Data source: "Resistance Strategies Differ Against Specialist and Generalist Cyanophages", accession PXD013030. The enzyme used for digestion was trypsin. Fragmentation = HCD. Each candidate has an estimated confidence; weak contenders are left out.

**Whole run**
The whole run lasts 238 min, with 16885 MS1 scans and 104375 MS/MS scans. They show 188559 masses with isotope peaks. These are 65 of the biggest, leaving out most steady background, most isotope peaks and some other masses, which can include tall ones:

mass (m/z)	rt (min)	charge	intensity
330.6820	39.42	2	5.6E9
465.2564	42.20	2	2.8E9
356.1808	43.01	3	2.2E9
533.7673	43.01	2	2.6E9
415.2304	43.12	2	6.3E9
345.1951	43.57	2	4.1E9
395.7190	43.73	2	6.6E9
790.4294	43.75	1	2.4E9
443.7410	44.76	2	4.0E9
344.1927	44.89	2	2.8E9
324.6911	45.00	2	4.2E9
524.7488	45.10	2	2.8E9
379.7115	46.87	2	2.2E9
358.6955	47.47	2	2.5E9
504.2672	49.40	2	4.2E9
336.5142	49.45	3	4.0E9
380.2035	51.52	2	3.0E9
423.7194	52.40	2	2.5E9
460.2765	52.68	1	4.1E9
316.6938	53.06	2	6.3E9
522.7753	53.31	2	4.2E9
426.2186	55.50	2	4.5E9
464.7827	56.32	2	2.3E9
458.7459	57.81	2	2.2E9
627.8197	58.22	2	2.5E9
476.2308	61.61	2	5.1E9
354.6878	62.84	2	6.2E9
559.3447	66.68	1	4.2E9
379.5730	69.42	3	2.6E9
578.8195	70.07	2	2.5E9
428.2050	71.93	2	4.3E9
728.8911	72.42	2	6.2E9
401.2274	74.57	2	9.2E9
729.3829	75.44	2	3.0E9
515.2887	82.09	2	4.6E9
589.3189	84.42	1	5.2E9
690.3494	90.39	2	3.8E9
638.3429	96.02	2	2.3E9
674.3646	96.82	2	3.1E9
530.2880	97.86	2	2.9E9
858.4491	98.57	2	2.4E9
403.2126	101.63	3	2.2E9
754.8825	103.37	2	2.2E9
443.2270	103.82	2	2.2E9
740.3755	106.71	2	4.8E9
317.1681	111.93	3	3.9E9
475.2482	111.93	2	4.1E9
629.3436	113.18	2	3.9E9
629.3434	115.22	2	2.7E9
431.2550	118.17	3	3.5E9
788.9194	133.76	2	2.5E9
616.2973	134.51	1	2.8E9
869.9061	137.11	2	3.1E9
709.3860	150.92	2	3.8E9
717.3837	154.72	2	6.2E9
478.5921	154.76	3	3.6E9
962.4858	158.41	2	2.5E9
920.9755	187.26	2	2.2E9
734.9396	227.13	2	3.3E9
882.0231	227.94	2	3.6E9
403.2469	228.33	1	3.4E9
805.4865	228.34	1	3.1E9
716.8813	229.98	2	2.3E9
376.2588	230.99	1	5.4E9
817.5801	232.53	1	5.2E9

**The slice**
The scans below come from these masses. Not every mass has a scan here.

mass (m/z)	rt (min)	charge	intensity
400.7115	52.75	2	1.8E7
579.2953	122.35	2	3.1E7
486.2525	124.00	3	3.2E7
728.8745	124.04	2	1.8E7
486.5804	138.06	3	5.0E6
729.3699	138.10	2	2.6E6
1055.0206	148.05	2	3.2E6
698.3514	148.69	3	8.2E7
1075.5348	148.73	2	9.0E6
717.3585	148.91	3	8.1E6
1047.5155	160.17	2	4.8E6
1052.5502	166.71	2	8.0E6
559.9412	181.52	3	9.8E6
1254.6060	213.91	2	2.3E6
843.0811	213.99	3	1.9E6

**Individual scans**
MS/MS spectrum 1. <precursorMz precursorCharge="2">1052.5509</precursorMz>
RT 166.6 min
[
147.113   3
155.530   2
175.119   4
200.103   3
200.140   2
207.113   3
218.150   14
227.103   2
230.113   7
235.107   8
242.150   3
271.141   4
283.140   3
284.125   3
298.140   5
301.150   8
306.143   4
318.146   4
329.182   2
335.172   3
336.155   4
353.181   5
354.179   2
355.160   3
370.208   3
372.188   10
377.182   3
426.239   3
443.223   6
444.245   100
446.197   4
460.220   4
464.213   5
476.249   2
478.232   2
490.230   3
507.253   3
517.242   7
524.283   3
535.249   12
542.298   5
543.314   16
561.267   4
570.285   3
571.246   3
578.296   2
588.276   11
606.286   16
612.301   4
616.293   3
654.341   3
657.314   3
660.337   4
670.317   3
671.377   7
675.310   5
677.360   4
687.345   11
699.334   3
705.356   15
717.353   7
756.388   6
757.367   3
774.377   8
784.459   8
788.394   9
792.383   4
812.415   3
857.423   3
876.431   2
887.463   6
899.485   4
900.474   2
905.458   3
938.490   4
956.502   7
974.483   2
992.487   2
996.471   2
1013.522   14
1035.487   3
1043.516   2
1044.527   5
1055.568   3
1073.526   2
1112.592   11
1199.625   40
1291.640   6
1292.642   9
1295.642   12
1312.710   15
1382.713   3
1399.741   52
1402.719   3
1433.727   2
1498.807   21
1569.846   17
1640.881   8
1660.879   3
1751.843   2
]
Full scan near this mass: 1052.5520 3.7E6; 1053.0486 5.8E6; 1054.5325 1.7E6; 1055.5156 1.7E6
Ion assignments:
147.113	y1 +K
218.150	y2 +A
444.245	y4 +PE
543.314	y5 +V
671.377	y6 +Q
784.459	y7 +L
899.485	y8 +D
1013.522	y9 +N
1112.592	y10 +V
1199.625	y11 +S
1312.710	y12 +I
1399.741	y13 +S
1498.807	y14 +V
1569.846	y15 +A
1640.881	y16 +A
235.107	b2 +YA
336.155	b3 +T
464.213	b4 +Q
535.249	b5 +A
606.286	b6 +A
705.356	b7 +V
792.383	b8 +S
1433.727	b14
200.140	y2-H2O
329.182	y3-H2O
426.239	y4-H2O
654.341	y6-NH3
1382.713	y13-NH3
318.146	b3-H2O
517.242	b5-H2O
588.276	b6-H2O
687.345	b7-H2O
774.377	b8-H2O
887.463	b9-H2O
974.483	b10-H2O
207.113	a2
507.253	a5
578.296	a6
677.360	a7
200.103	QA internal
227.103	PE internal
230.113	TQ internal
242.150	LQ internal
271.141	QAA internal
283.140	ATQ-H2O internal
298.140	PEA internal
301.150	ATQ internal
370.208	QAAV internal
372.188	ATQA internal
Candidate peptides:
  YATQAAVSISVNDLQVPEAK [0.99]

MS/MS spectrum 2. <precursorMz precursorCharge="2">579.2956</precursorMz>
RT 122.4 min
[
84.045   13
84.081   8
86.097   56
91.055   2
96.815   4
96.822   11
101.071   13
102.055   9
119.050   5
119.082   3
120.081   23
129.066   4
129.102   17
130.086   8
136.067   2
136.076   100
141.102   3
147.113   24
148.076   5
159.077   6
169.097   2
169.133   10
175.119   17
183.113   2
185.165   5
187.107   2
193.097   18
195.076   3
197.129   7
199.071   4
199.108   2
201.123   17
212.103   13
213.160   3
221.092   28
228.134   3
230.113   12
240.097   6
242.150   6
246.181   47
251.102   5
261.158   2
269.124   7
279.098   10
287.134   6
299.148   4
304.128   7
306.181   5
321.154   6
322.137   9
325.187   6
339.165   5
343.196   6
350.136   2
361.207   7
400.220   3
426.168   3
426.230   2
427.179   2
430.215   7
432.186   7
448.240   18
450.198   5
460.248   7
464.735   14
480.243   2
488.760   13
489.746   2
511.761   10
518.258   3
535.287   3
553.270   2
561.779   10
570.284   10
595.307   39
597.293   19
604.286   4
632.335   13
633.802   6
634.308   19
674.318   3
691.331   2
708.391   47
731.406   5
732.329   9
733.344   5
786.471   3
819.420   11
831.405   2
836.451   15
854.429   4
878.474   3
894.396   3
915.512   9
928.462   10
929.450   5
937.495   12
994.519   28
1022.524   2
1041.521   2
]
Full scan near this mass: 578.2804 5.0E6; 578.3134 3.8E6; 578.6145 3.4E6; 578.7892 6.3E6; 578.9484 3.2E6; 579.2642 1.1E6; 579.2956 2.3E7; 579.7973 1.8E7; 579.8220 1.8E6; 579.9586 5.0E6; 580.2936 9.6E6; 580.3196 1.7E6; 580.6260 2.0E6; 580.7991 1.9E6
Ion assignments:
147.113	y1 +K
246.181	y2 +V
361.207	y3 +D
448.240	y4 +S
595.307	y5 +F
708.391	y6 +L
836.451	y7 +Q
937.495	y8 +T
994.519	y9 +G
221.092	b2 +YG
322.137	b3 +T
450.198	b4 +Q
129.102	y1-H2O
130.086	y1-NH3
343.196	y3-H2O
819.420	y7-NH3
460.248	y8-H2O++
488.760	y9-H2O++
304.128	b3-H2O
432.186	b4-H2O
894.396	b8-H2O
193.097	a2
570.284	parent-H2O++
159.077	GT internal
212.103	TQ-H2O internal
230.113	TQ internal
242.150	QL internal
261.158	LF internal
269.124	GTQ-H2O internal
287.134	GTQ internal
350.136	FSD internal
400.220	GTQL internal
84.045	immonium Q-NH3
84.081	immonium K-NH3
86.097	immonium L/I
101.071	immonium Q
120.081	immonium F
136.076	immonium Y
Candidate peptides:
  YGTQLFSDVK [0.99]

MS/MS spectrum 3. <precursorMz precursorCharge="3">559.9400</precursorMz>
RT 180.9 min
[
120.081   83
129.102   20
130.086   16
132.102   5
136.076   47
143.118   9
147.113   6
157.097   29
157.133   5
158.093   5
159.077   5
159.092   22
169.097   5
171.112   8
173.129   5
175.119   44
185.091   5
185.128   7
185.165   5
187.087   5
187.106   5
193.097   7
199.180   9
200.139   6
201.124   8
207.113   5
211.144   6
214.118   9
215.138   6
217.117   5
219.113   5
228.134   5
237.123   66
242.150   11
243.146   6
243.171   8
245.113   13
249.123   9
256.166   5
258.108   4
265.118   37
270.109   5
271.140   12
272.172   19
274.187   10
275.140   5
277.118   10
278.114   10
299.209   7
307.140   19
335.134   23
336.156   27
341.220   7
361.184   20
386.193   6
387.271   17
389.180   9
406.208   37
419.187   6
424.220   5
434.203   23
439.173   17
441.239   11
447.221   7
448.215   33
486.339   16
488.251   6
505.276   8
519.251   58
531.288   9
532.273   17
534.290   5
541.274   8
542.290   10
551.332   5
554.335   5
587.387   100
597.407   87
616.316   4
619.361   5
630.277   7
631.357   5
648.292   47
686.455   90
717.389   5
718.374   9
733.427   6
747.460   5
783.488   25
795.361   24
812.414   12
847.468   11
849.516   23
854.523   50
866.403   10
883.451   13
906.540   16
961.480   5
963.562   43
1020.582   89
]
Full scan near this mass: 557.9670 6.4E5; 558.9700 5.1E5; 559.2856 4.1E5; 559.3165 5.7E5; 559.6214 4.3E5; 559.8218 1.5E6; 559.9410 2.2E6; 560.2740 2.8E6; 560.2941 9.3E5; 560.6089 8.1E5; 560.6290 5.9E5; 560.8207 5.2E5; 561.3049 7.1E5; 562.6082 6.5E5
Ion assignments:
175.119	y1 +R
361.184	y3 +GE
448.215	y4 +S
519.251	y5 +A
648.292	y6 +E
795.361	y7 +F
866.403	y8 +A
256.166	b3 +AAL
554.335	b6 +QGI
812.414	b8 +EE
883.451	b9 +A
158.093	y1-NH3
630.277	y6-H2O
389.180	y7-H2O++
424.220	b5-NH3
120.081	immonium F
Candidate peptides:
  AALQGIEEAFEASGER [0.99]
Likely interfering peptide: TYAWPIVLR, 2+, precursor 559.82. Ions: b2 265.118, b3 336.156, y3 387.271, y5 597.407, y6 783.488, y7 854.523

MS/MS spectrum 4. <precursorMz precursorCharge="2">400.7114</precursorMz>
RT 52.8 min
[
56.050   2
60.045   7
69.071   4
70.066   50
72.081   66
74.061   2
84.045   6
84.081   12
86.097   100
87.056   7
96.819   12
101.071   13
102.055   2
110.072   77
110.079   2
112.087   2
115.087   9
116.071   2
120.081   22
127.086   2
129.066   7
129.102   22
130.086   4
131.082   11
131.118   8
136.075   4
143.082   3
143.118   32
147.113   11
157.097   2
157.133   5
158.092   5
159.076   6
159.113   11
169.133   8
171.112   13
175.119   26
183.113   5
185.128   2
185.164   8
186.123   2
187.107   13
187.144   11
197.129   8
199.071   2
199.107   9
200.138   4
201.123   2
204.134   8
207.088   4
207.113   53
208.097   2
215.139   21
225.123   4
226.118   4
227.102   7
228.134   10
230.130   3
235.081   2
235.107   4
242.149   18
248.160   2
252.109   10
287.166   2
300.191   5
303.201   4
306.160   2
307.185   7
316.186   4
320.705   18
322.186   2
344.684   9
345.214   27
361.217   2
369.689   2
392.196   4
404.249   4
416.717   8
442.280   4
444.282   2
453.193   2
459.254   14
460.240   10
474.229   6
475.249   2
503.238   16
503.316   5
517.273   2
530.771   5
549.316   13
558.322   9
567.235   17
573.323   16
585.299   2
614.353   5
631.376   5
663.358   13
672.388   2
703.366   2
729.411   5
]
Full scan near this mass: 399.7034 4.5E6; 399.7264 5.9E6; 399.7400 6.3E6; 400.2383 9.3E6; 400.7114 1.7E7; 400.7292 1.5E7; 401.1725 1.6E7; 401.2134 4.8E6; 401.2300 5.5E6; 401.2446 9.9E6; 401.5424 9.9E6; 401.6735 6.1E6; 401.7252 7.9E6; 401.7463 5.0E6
Ion assignments:
147.113	y1 +K
248.160	y2 +T
345.214	y3 +P
460.240	y4 +D
703.366	y7 +TAA
199.107	b2 +PT
129.102	y1-H2O
130.086	y1-NH3
171.112	a2
242.149	a3
392.196	parent-NH3++
70.066	immonium P
74.061	immonium T
84.081	immonium K-NH3
Candidate peptides:
  PTAADPTK [0.80]

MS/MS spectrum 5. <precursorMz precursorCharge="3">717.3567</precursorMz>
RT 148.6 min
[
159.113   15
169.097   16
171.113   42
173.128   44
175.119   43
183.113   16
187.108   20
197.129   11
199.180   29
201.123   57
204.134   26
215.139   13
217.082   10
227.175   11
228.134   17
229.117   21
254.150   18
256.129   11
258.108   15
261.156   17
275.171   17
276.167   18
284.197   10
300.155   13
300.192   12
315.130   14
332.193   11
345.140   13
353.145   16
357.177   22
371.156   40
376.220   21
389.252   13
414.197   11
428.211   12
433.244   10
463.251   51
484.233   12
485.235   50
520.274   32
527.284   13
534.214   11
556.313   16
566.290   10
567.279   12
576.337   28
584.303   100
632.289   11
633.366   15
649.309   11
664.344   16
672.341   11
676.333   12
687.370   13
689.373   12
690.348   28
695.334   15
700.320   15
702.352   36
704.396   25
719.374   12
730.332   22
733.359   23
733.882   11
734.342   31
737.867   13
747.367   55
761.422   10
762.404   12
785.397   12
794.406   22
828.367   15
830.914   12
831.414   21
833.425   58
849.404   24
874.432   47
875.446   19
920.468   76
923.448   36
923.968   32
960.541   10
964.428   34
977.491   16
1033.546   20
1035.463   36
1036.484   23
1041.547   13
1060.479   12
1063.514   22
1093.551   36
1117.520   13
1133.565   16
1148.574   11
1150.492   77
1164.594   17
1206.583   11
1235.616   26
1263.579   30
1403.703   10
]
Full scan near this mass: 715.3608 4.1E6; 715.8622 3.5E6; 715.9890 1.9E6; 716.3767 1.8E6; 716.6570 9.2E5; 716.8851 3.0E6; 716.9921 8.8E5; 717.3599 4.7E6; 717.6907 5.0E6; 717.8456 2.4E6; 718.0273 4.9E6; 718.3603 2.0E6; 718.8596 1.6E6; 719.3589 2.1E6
Ion assignments:
204.134	y2 +GK
275.171	y3 +A
376.220	y4 +T
463.251	y5 +S
576.337	y6 +I
704.396	y7 +Q
920.468	y9 +SE
1033.546	y10 +L
1148.574	y11 +D
1235.616	y12 +S
1403.703	y14 +PA
702.352	y14++
171.113	b1 +(cam)-L
228.134	b2 +G
357.177	b3 +E
485.235	b4 +Q
584.303	b5 +V
747.367	b6 +Y
1117.520	b10
187.108	y2-NH3
687.370	y7-NH3
566.290	b5-H2O
567.279	b5-NH3
730.332	b6-NH3
719.374	a6
256.129	PAS internal
315.130	GEQ internal
345.140	SEQ internal
371.156	PASD internal
414.197	GEQV internal
Candidate peptides:
  (cam)-LGEQVYPASDLSEQISTAGK [0.75]
  LGE(cam)QVYPASDLSEQISTAGK [0.05]
These differ only in where the modification sits.

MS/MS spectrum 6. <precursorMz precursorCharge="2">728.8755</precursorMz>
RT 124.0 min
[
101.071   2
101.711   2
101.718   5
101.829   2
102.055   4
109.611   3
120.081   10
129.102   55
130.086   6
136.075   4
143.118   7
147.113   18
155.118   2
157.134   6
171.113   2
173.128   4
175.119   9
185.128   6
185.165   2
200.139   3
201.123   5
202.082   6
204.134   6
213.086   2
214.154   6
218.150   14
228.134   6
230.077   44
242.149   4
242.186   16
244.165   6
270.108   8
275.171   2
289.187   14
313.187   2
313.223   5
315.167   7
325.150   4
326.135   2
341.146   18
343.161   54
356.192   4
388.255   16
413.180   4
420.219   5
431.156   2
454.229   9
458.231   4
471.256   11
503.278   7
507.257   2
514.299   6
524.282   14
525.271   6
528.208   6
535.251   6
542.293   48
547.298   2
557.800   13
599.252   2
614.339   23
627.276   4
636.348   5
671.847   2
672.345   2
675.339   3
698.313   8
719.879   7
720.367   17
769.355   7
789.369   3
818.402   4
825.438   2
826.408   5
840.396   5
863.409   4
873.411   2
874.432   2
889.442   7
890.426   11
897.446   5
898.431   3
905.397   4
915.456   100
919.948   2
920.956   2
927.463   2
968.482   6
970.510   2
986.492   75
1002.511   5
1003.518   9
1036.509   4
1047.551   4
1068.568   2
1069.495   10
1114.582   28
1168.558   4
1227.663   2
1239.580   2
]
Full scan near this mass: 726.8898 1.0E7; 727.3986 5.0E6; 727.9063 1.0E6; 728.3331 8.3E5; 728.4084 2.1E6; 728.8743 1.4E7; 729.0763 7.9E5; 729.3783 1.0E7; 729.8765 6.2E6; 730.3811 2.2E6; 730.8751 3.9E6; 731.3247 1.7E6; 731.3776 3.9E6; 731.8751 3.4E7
Ion assignments:
147.113	y1 +K
218.150	y2 +A
289.187	y3 +A
388.255	y4 +V
503.278	y5 +D
818.402	y7 +WE
915.456	y8 +P
458.231	y8++
986.492	y9 +A
1114.582	y10 +K
557.800	y10++
1227.663	y11 +L
614.339	y11++
671.847	y12++ +D
230.077	b2 +ND
343.161	b3 +L
471.256	b4 +K
542.293	b5 +A
1069.495	b9
535.251	b9++
1168.558	b10 +V
129.102	y1-H2O
130.086	y1-NH3
200.139	y2-H2O
201.123	y2-NH3
897.446	y8-H2O
898.431	y8-NH3
968.482	y9-H2O
325.150	b3-H2O
326.135	b3-NH3
454.229	b4-NH3
524.282	b5-H2O
525.271	b5-NH3
202.082	a2
315.167	a3
514.299	a5
720.367	parent-NH3++
143.118	VA-CO internal
171.113	VA internal
242.149	VAA internal
242.186	LK internal
313.223	LKA internal
413.180	PWE internal
431.156	WED internal
528.208	PWED internal
627.276	PWEDV internal
698.313	PWEDVA internal
102.055	immonium E
672.345	y12++ isotope
Candidate peptides:
  NDLKAPWEDVAAK [0.99]

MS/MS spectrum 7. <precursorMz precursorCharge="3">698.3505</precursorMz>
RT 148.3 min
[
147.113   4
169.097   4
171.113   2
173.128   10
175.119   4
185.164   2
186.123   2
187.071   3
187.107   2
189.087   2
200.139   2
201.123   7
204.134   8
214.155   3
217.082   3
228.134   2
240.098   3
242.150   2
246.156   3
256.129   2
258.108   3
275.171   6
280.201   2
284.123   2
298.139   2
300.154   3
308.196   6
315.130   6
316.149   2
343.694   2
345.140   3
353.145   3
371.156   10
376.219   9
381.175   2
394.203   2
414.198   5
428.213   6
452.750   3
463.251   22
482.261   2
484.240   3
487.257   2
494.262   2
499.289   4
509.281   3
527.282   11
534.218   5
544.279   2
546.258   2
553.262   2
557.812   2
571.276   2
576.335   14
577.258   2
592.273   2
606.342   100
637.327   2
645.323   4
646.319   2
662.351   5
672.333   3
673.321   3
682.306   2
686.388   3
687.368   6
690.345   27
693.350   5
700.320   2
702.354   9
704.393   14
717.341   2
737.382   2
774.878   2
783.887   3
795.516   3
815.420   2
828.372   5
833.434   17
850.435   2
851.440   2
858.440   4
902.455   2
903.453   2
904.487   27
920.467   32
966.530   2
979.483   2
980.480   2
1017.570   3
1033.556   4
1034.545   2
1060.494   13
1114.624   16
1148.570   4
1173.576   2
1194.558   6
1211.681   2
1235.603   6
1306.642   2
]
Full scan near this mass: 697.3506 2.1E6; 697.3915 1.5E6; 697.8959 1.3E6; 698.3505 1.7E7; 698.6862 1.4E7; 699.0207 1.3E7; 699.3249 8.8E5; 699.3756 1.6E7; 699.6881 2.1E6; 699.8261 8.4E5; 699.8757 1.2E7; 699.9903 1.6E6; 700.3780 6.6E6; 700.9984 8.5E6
Ion assignments:
147.113	y1 +K
204.134	y2 +G
275.171	y3 +A
376.219	y4 +T
463.251	y5 +S
576.335	y6 +I
704.393	y7 +Q
833.434	y8 +E
920.467	y9 +S
1033.556	y10 +L
1148.570	y11 +D
1235.603	y12 +S
1306.642	y13 +A
702.354	y14++ +P
783.887	y15++ +Y
171.113	b2 +LG
300.154	b3 +E
428.213	b4 +Q
527.282	b5 +V
690.345	b6 +Y
858.440	b8 +PA
1060.494	b10 +SD
1173.576	b11 +L
186.123	y2-H2O
187.107	y2-NH3
686.388	y7-H2O
687.368	y7-NH3
343.694	y7-H2O++
815.420	y8-H2O
902.455	y9-H2O
693.350	y14-H2O++
774.878	y15-H2O++
672.333	b6-H2O
673.321	b6-NH3
499.289	a5
662.351	a6
169.097	PA internal
173.128	LS-CO internal
187.071	GE internal
189.087	ST internal
200.139	QV-CO internal
201.123	LS internal
214.155	QI-CO internal
217.082	SE internal
228.134	QV internal
240.098	EQ-H2O internal
242.150	QI internal
256.129	PAS internal
258.108	EQ internal
298.139	SDL-H2O internal
315.130	GEQ internal
316.149	SDL internal
345.140	SEQ internal
371.156	PASD internal
414.198	GEQV internal
484.240	PASDL internal
571.276	PASDLS internal
903.453	y9-H2O isotope
Candidate peptides:
  LGEQVYPASDLSEQISTAGK [0.99]

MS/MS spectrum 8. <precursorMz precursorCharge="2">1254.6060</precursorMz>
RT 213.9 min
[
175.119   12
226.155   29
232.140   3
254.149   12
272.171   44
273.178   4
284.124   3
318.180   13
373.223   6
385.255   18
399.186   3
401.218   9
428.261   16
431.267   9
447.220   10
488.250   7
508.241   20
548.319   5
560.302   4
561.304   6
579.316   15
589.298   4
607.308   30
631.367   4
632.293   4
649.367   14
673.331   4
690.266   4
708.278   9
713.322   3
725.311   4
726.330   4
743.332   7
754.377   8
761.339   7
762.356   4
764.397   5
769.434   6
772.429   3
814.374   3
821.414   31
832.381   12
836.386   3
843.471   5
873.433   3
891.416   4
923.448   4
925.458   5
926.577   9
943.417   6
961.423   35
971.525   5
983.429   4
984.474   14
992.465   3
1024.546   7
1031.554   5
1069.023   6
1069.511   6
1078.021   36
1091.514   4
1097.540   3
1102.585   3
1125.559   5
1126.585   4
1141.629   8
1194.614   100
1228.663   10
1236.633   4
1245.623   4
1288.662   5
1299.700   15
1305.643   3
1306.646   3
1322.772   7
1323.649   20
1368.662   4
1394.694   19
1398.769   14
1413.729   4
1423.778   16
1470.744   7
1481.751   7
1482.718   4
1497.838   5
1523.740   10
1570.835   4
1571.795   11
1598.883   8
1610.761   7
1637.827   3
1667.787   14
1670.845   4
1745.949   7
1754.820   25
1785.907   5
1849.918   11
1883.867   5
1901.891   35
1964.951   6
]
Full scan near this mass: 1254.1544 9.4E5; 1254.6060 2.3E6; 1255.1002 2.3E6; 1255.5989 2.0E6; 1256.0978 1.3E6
Ion assignments:
175.119	y1 +R
272.171	y2 +P
385.255	y3 +L
548.319	y4 +Y
649.367	y5 +T
764.397	y6 +D
821.414	y7 +G
984.474	y8 +Y
1194.614	y10 +PL
1323.649	y11 +E
1394.694	y12 +A
1523.740	y13 +E
1610.761	y14 +S
1667.787	y15 +G
1754.820	y16 +S
1901.891	y17 +F
1078.021	y20++ +PGV
508.241	b5
607.308	b6 +V
754.377	b7 +F
1305.643	y11-H2O
1883.867	y17-H2O
992.465	y18-NH3++
1069.023	y20-H2O++
1069.511	y20-NH3++
589.298	b6-H2O
579.316	a6
254.149	PGV internal
284.124	EPG internal
401.218	PGVF internal
488.250	PGVFS internal
1306.646	y11-H2O isotope
Candidate peptides:
  (pyro)-QLEPGVFSGSEAEPLYGDTYLPR [0.99]

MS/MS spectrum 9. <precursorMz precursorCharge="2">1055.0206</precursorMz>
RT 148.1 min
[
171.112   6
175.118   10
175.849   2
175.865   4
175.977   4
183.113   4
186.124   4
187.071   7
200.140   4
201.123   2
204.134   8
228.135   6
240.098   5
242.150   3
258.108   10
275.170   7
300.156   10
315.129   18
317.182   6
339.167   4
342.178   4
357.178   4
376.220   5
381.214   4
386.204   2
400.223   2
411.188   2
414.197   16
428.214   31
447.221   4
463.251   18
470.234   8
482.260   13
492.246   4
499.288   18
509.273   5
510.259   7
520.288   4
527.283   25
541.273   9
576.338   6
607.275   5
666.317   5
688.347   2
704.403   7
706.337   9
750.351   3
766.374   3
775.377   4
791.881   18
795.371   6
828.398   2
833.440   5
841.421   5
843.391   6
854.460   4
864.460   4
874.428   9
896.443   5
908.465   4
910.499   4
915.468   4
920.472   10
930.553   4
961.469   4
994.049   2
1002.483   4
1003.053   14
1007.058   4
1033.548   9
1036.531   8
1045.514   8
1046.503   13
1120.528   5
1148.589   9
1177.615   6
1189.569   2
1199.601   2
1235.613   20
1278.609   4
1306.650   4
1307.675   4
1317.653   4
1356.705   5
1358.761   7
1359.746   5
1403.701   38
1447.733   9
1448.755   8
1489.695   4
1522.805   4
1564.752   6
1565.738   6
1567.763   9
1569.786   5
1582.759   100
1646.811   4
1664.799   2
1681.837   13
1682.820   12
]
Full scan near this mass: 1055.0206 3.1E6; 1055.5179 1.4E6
Ion assignments: nothing assigned
Candidate peptides: no reliable match

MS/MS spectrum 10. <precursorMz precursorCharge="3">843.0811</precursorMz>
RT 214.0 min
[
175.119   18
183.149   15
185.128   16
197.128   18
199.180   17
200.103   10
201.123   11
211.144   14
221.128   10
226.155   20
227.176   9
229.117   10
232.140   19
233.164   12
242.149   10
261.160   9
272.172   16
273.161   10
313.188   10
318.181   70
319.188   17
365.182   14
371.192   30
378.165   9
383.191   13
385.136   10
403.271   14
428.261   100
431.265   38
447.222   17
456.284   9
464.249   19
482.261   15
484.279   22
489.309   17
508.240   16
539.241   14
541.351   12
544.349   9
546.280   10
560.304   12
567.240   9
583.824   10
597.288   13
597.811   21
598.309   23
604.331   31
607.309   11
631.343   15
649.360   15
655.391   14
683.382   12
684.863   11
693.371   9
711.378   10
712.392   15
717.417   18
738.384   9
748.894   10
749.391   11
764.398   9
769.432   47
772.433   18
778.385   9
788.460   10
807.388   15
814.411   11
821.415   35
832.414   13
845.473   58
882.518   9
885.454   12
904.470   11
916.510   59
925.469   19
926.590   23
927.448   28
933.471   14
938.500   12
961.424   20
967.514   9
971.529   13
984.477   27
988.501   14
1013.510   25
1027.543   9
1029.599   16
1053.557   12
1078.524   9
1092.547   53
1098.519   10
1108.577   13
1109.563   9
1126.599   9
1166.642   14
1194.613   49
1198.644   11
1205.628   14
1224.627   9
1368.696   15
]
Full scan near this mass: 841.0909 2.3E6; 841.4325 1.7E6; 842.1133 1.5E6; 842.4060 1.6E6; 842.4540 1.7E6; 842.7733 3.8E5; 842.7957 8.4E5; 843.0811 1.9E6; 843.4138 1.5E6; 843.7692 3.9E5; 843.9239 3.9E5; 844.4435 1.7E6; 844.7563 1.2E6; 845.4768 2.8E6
Ion assignments:
175.119	y1 +R
272.172	y2 +P
649.360	y5 +TYL
764.398	y6 +D
821.415	y7 +G
984.477	y8 +Y
1194.613	y10 +PL
597.811	y10++
242.149	b2 +QL
371.192	b3 +E
508.240	b5-NH3
607.309	b6-NH3
598.309	y10++ isotope
Candidate peptides:
  QLEPGVFSGSEAEPLYGDTYLPR with an M+2 precursor [0.90]

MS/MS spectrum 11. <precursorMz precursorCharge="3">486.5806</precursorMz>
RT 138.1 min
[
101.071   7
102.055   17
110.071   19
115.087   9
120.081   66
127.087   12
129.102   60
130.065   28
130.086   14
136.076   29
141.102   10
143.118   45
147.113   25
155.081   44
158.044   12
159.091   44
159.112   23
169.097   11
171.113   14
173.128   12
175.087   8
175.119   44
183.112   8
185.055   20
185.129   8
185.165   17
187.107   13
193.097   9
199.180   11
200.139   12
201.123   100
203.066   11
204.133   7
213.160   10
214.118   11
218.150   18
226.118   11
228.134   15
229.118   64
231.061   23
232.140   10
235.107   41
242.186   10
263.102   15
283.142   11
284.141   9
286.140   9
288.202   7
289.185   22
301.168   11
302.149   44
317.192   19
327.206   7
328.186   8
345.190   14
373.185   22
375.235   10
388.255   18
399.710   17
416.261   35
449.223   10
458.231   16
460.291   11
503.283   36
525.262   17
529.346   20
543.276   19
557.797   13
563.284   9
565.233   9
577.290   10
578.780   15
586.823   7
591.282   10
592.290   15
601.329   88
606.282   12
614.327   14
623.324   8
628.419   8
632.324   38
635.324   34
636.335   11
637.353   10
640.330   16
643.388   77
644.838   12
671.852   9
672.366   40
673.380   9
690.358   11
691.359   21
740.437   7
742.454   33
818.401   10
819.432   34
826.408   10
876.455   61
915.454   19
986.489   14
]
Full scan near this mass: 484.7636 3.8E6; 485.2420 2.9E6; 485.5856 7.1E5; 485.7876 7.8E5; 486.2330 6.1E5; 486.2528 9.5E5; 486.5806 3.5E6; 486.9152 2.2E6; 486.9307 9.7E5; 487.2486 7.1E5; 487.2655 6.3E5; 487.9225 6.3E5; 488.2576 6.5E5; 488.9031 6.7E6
Against scan 6, this peptide measures about 0.98 Da heavier. The peaks in common include scan 6's y4, y5, y7, y8, y8++, y9, y10++ and y12++. Shifted by that mass: that scan's b2 to 231.061, b5 to 543.276.
Ion assignments:
147.113	y1 +K
218.150	y2 +A
289.185	y3 +A
388.255	y4 +V
503.283	y5 +D
632.324	y6 +E
818.401	y7 +W
915.454	y8 +P
458.231	y8++
986.489	y9 +A
557.797	y10++ +K
671.852	y12++ +DL
231.061	b2 +N(deam)D
543.276	b5 +LKA
640.330	b6 +P
826.408	b7 +W
129.102	y1-H2O
130.086	y1-NH3
200.139	y2-H2O
201.123	y2-NH3
449.223	y8-H2O++
525.262	b5-H2O
203.066	a2
286.140	DVA internal
102.055	immonium E
159.091	immonium W
Candidate peptides:
  N(deam)DLKAPWEDVAAK [0.99]

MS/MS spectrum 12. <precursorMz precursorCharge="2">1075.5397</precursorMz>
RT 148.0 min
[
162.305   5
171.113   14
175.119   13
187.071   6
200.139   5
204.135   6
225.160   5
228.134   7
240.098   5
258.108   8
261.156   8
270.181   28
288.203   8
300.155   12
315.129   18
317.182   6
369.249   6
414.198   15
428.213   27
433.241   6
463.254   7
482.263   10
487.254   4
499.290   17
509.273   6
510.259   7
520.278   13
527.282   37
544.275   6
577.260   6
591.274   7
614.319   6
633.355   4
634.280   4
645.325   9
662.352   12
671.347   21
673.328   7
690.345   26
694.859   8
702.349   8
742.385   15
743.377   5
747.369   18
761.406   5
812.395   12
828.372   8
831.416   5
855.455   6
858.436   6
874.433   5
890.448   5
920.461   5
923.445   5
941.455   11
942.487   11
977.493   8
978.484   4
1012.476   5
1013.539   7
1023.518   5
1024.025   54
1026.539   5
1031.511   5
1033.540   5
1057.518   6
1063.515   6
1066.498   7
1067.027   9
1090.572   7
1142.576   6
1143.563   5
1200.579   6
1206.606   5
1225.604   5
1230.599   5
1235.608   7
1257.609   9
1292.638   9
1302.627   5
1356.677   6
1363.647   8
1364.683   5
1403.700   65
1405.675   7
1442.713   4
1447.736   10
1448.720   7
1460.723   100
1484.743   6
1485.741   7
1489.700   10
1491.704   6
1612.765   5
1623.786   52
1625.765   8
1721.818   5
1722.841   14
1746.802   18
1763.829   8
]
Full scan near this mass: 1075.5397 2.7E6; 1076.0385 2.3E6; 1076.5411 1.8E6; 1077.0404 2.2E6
Ion assignments: nothing assigned
Candidate peptides: no peptide assigned

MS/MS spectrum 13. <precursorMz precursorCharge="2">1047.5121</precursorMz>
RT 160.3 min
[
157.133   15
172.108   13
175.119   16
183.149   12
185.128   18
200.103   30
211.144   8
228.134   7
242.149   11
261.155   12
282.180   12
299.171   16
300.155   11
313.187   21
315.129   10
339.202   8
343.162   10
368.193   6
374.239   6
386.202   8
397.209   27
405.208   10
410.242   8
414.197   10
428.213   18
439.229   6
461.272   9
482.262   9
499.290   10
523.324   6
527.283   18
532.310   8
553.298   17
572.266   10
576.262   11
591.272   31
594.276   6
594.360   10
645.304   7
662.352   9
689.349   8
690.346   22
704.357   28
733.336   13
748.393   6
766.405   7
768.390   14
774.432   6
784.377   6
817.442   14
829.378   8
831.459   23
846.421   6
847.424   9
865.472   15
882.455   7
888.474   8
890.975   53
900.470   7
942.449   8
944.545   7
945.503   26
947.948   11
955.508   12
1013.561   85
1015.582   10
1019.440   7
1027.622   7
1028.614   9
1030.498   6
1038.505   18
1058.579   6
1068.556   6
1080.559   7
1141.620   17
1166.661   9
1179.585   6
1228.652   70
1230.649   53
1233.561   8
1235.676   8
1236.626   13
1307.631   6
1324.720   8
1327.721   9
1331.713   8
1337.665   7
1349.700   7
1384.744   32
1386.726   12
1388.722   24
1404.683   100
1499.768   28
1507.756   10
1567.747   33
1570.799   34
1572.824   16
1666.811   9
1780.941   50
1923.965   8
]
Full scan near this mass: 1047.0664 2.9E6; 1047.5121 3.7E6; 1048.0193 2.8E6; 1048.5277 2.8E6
Against scan 7, this peptide measures about 0.98 Da heavier. The peaks in common include that scan's b3, b4, b5 and b6. Shifted by that mass, divided by the ion's charge: that scan's y13 to 1307.631, y15++ to 784.377.
Ion assignments:
1307.631	y13
1404.683	y14 +P
1567.747	y15 +Y
784.377	y15++
1666.811	y16 +V
300.155	b3 +LGE
428.213	b4 +Q
527.283	b5 +V
690.346	b6 +Y
499.290	a5
662.352	a6
1038.505	parent-H2O++
Candidate peptides:
  LGEQVYPASDLSEQ(deam)ISTAGK [0.55]

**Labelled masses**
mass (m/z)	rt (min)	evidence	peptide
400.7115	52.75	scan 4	PTAADPTK (uncertain)
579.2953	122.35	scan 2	YGTQLFSDVK
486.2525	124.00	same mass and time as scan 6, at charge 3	NDLKAPWEDVAAK
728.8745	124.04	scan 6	NDLKAPWEDVAAK
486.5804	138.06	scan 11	N(deam)DLKAPWEDVAAK
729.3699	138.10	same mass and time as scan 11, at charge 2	N(deam)DLKAPWEDVAAK
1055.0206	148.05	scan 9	unknown
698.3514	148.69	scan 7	LGEQVYPASDLSEQISTAGK
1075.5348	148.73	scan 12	unknown
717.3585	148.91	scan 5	(cam)-LGEQVYPASDLSEQISTAGK (site uncertain)
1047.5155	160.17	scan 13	LGEQVYPASDLSEQ(deam)ISTAGK (uncertain)
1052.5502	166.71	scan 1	YATQAAVSISVNDLQVPEAK
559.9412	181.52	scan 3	AALQGIEEAFEASGER
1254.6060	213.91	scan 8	(pyro)-QLEPGVFSGSEAEPLYGDTYLPR
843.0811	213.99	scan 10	QLEPGVFSGSEAEPLYGDTYLPR with an M+2 precursor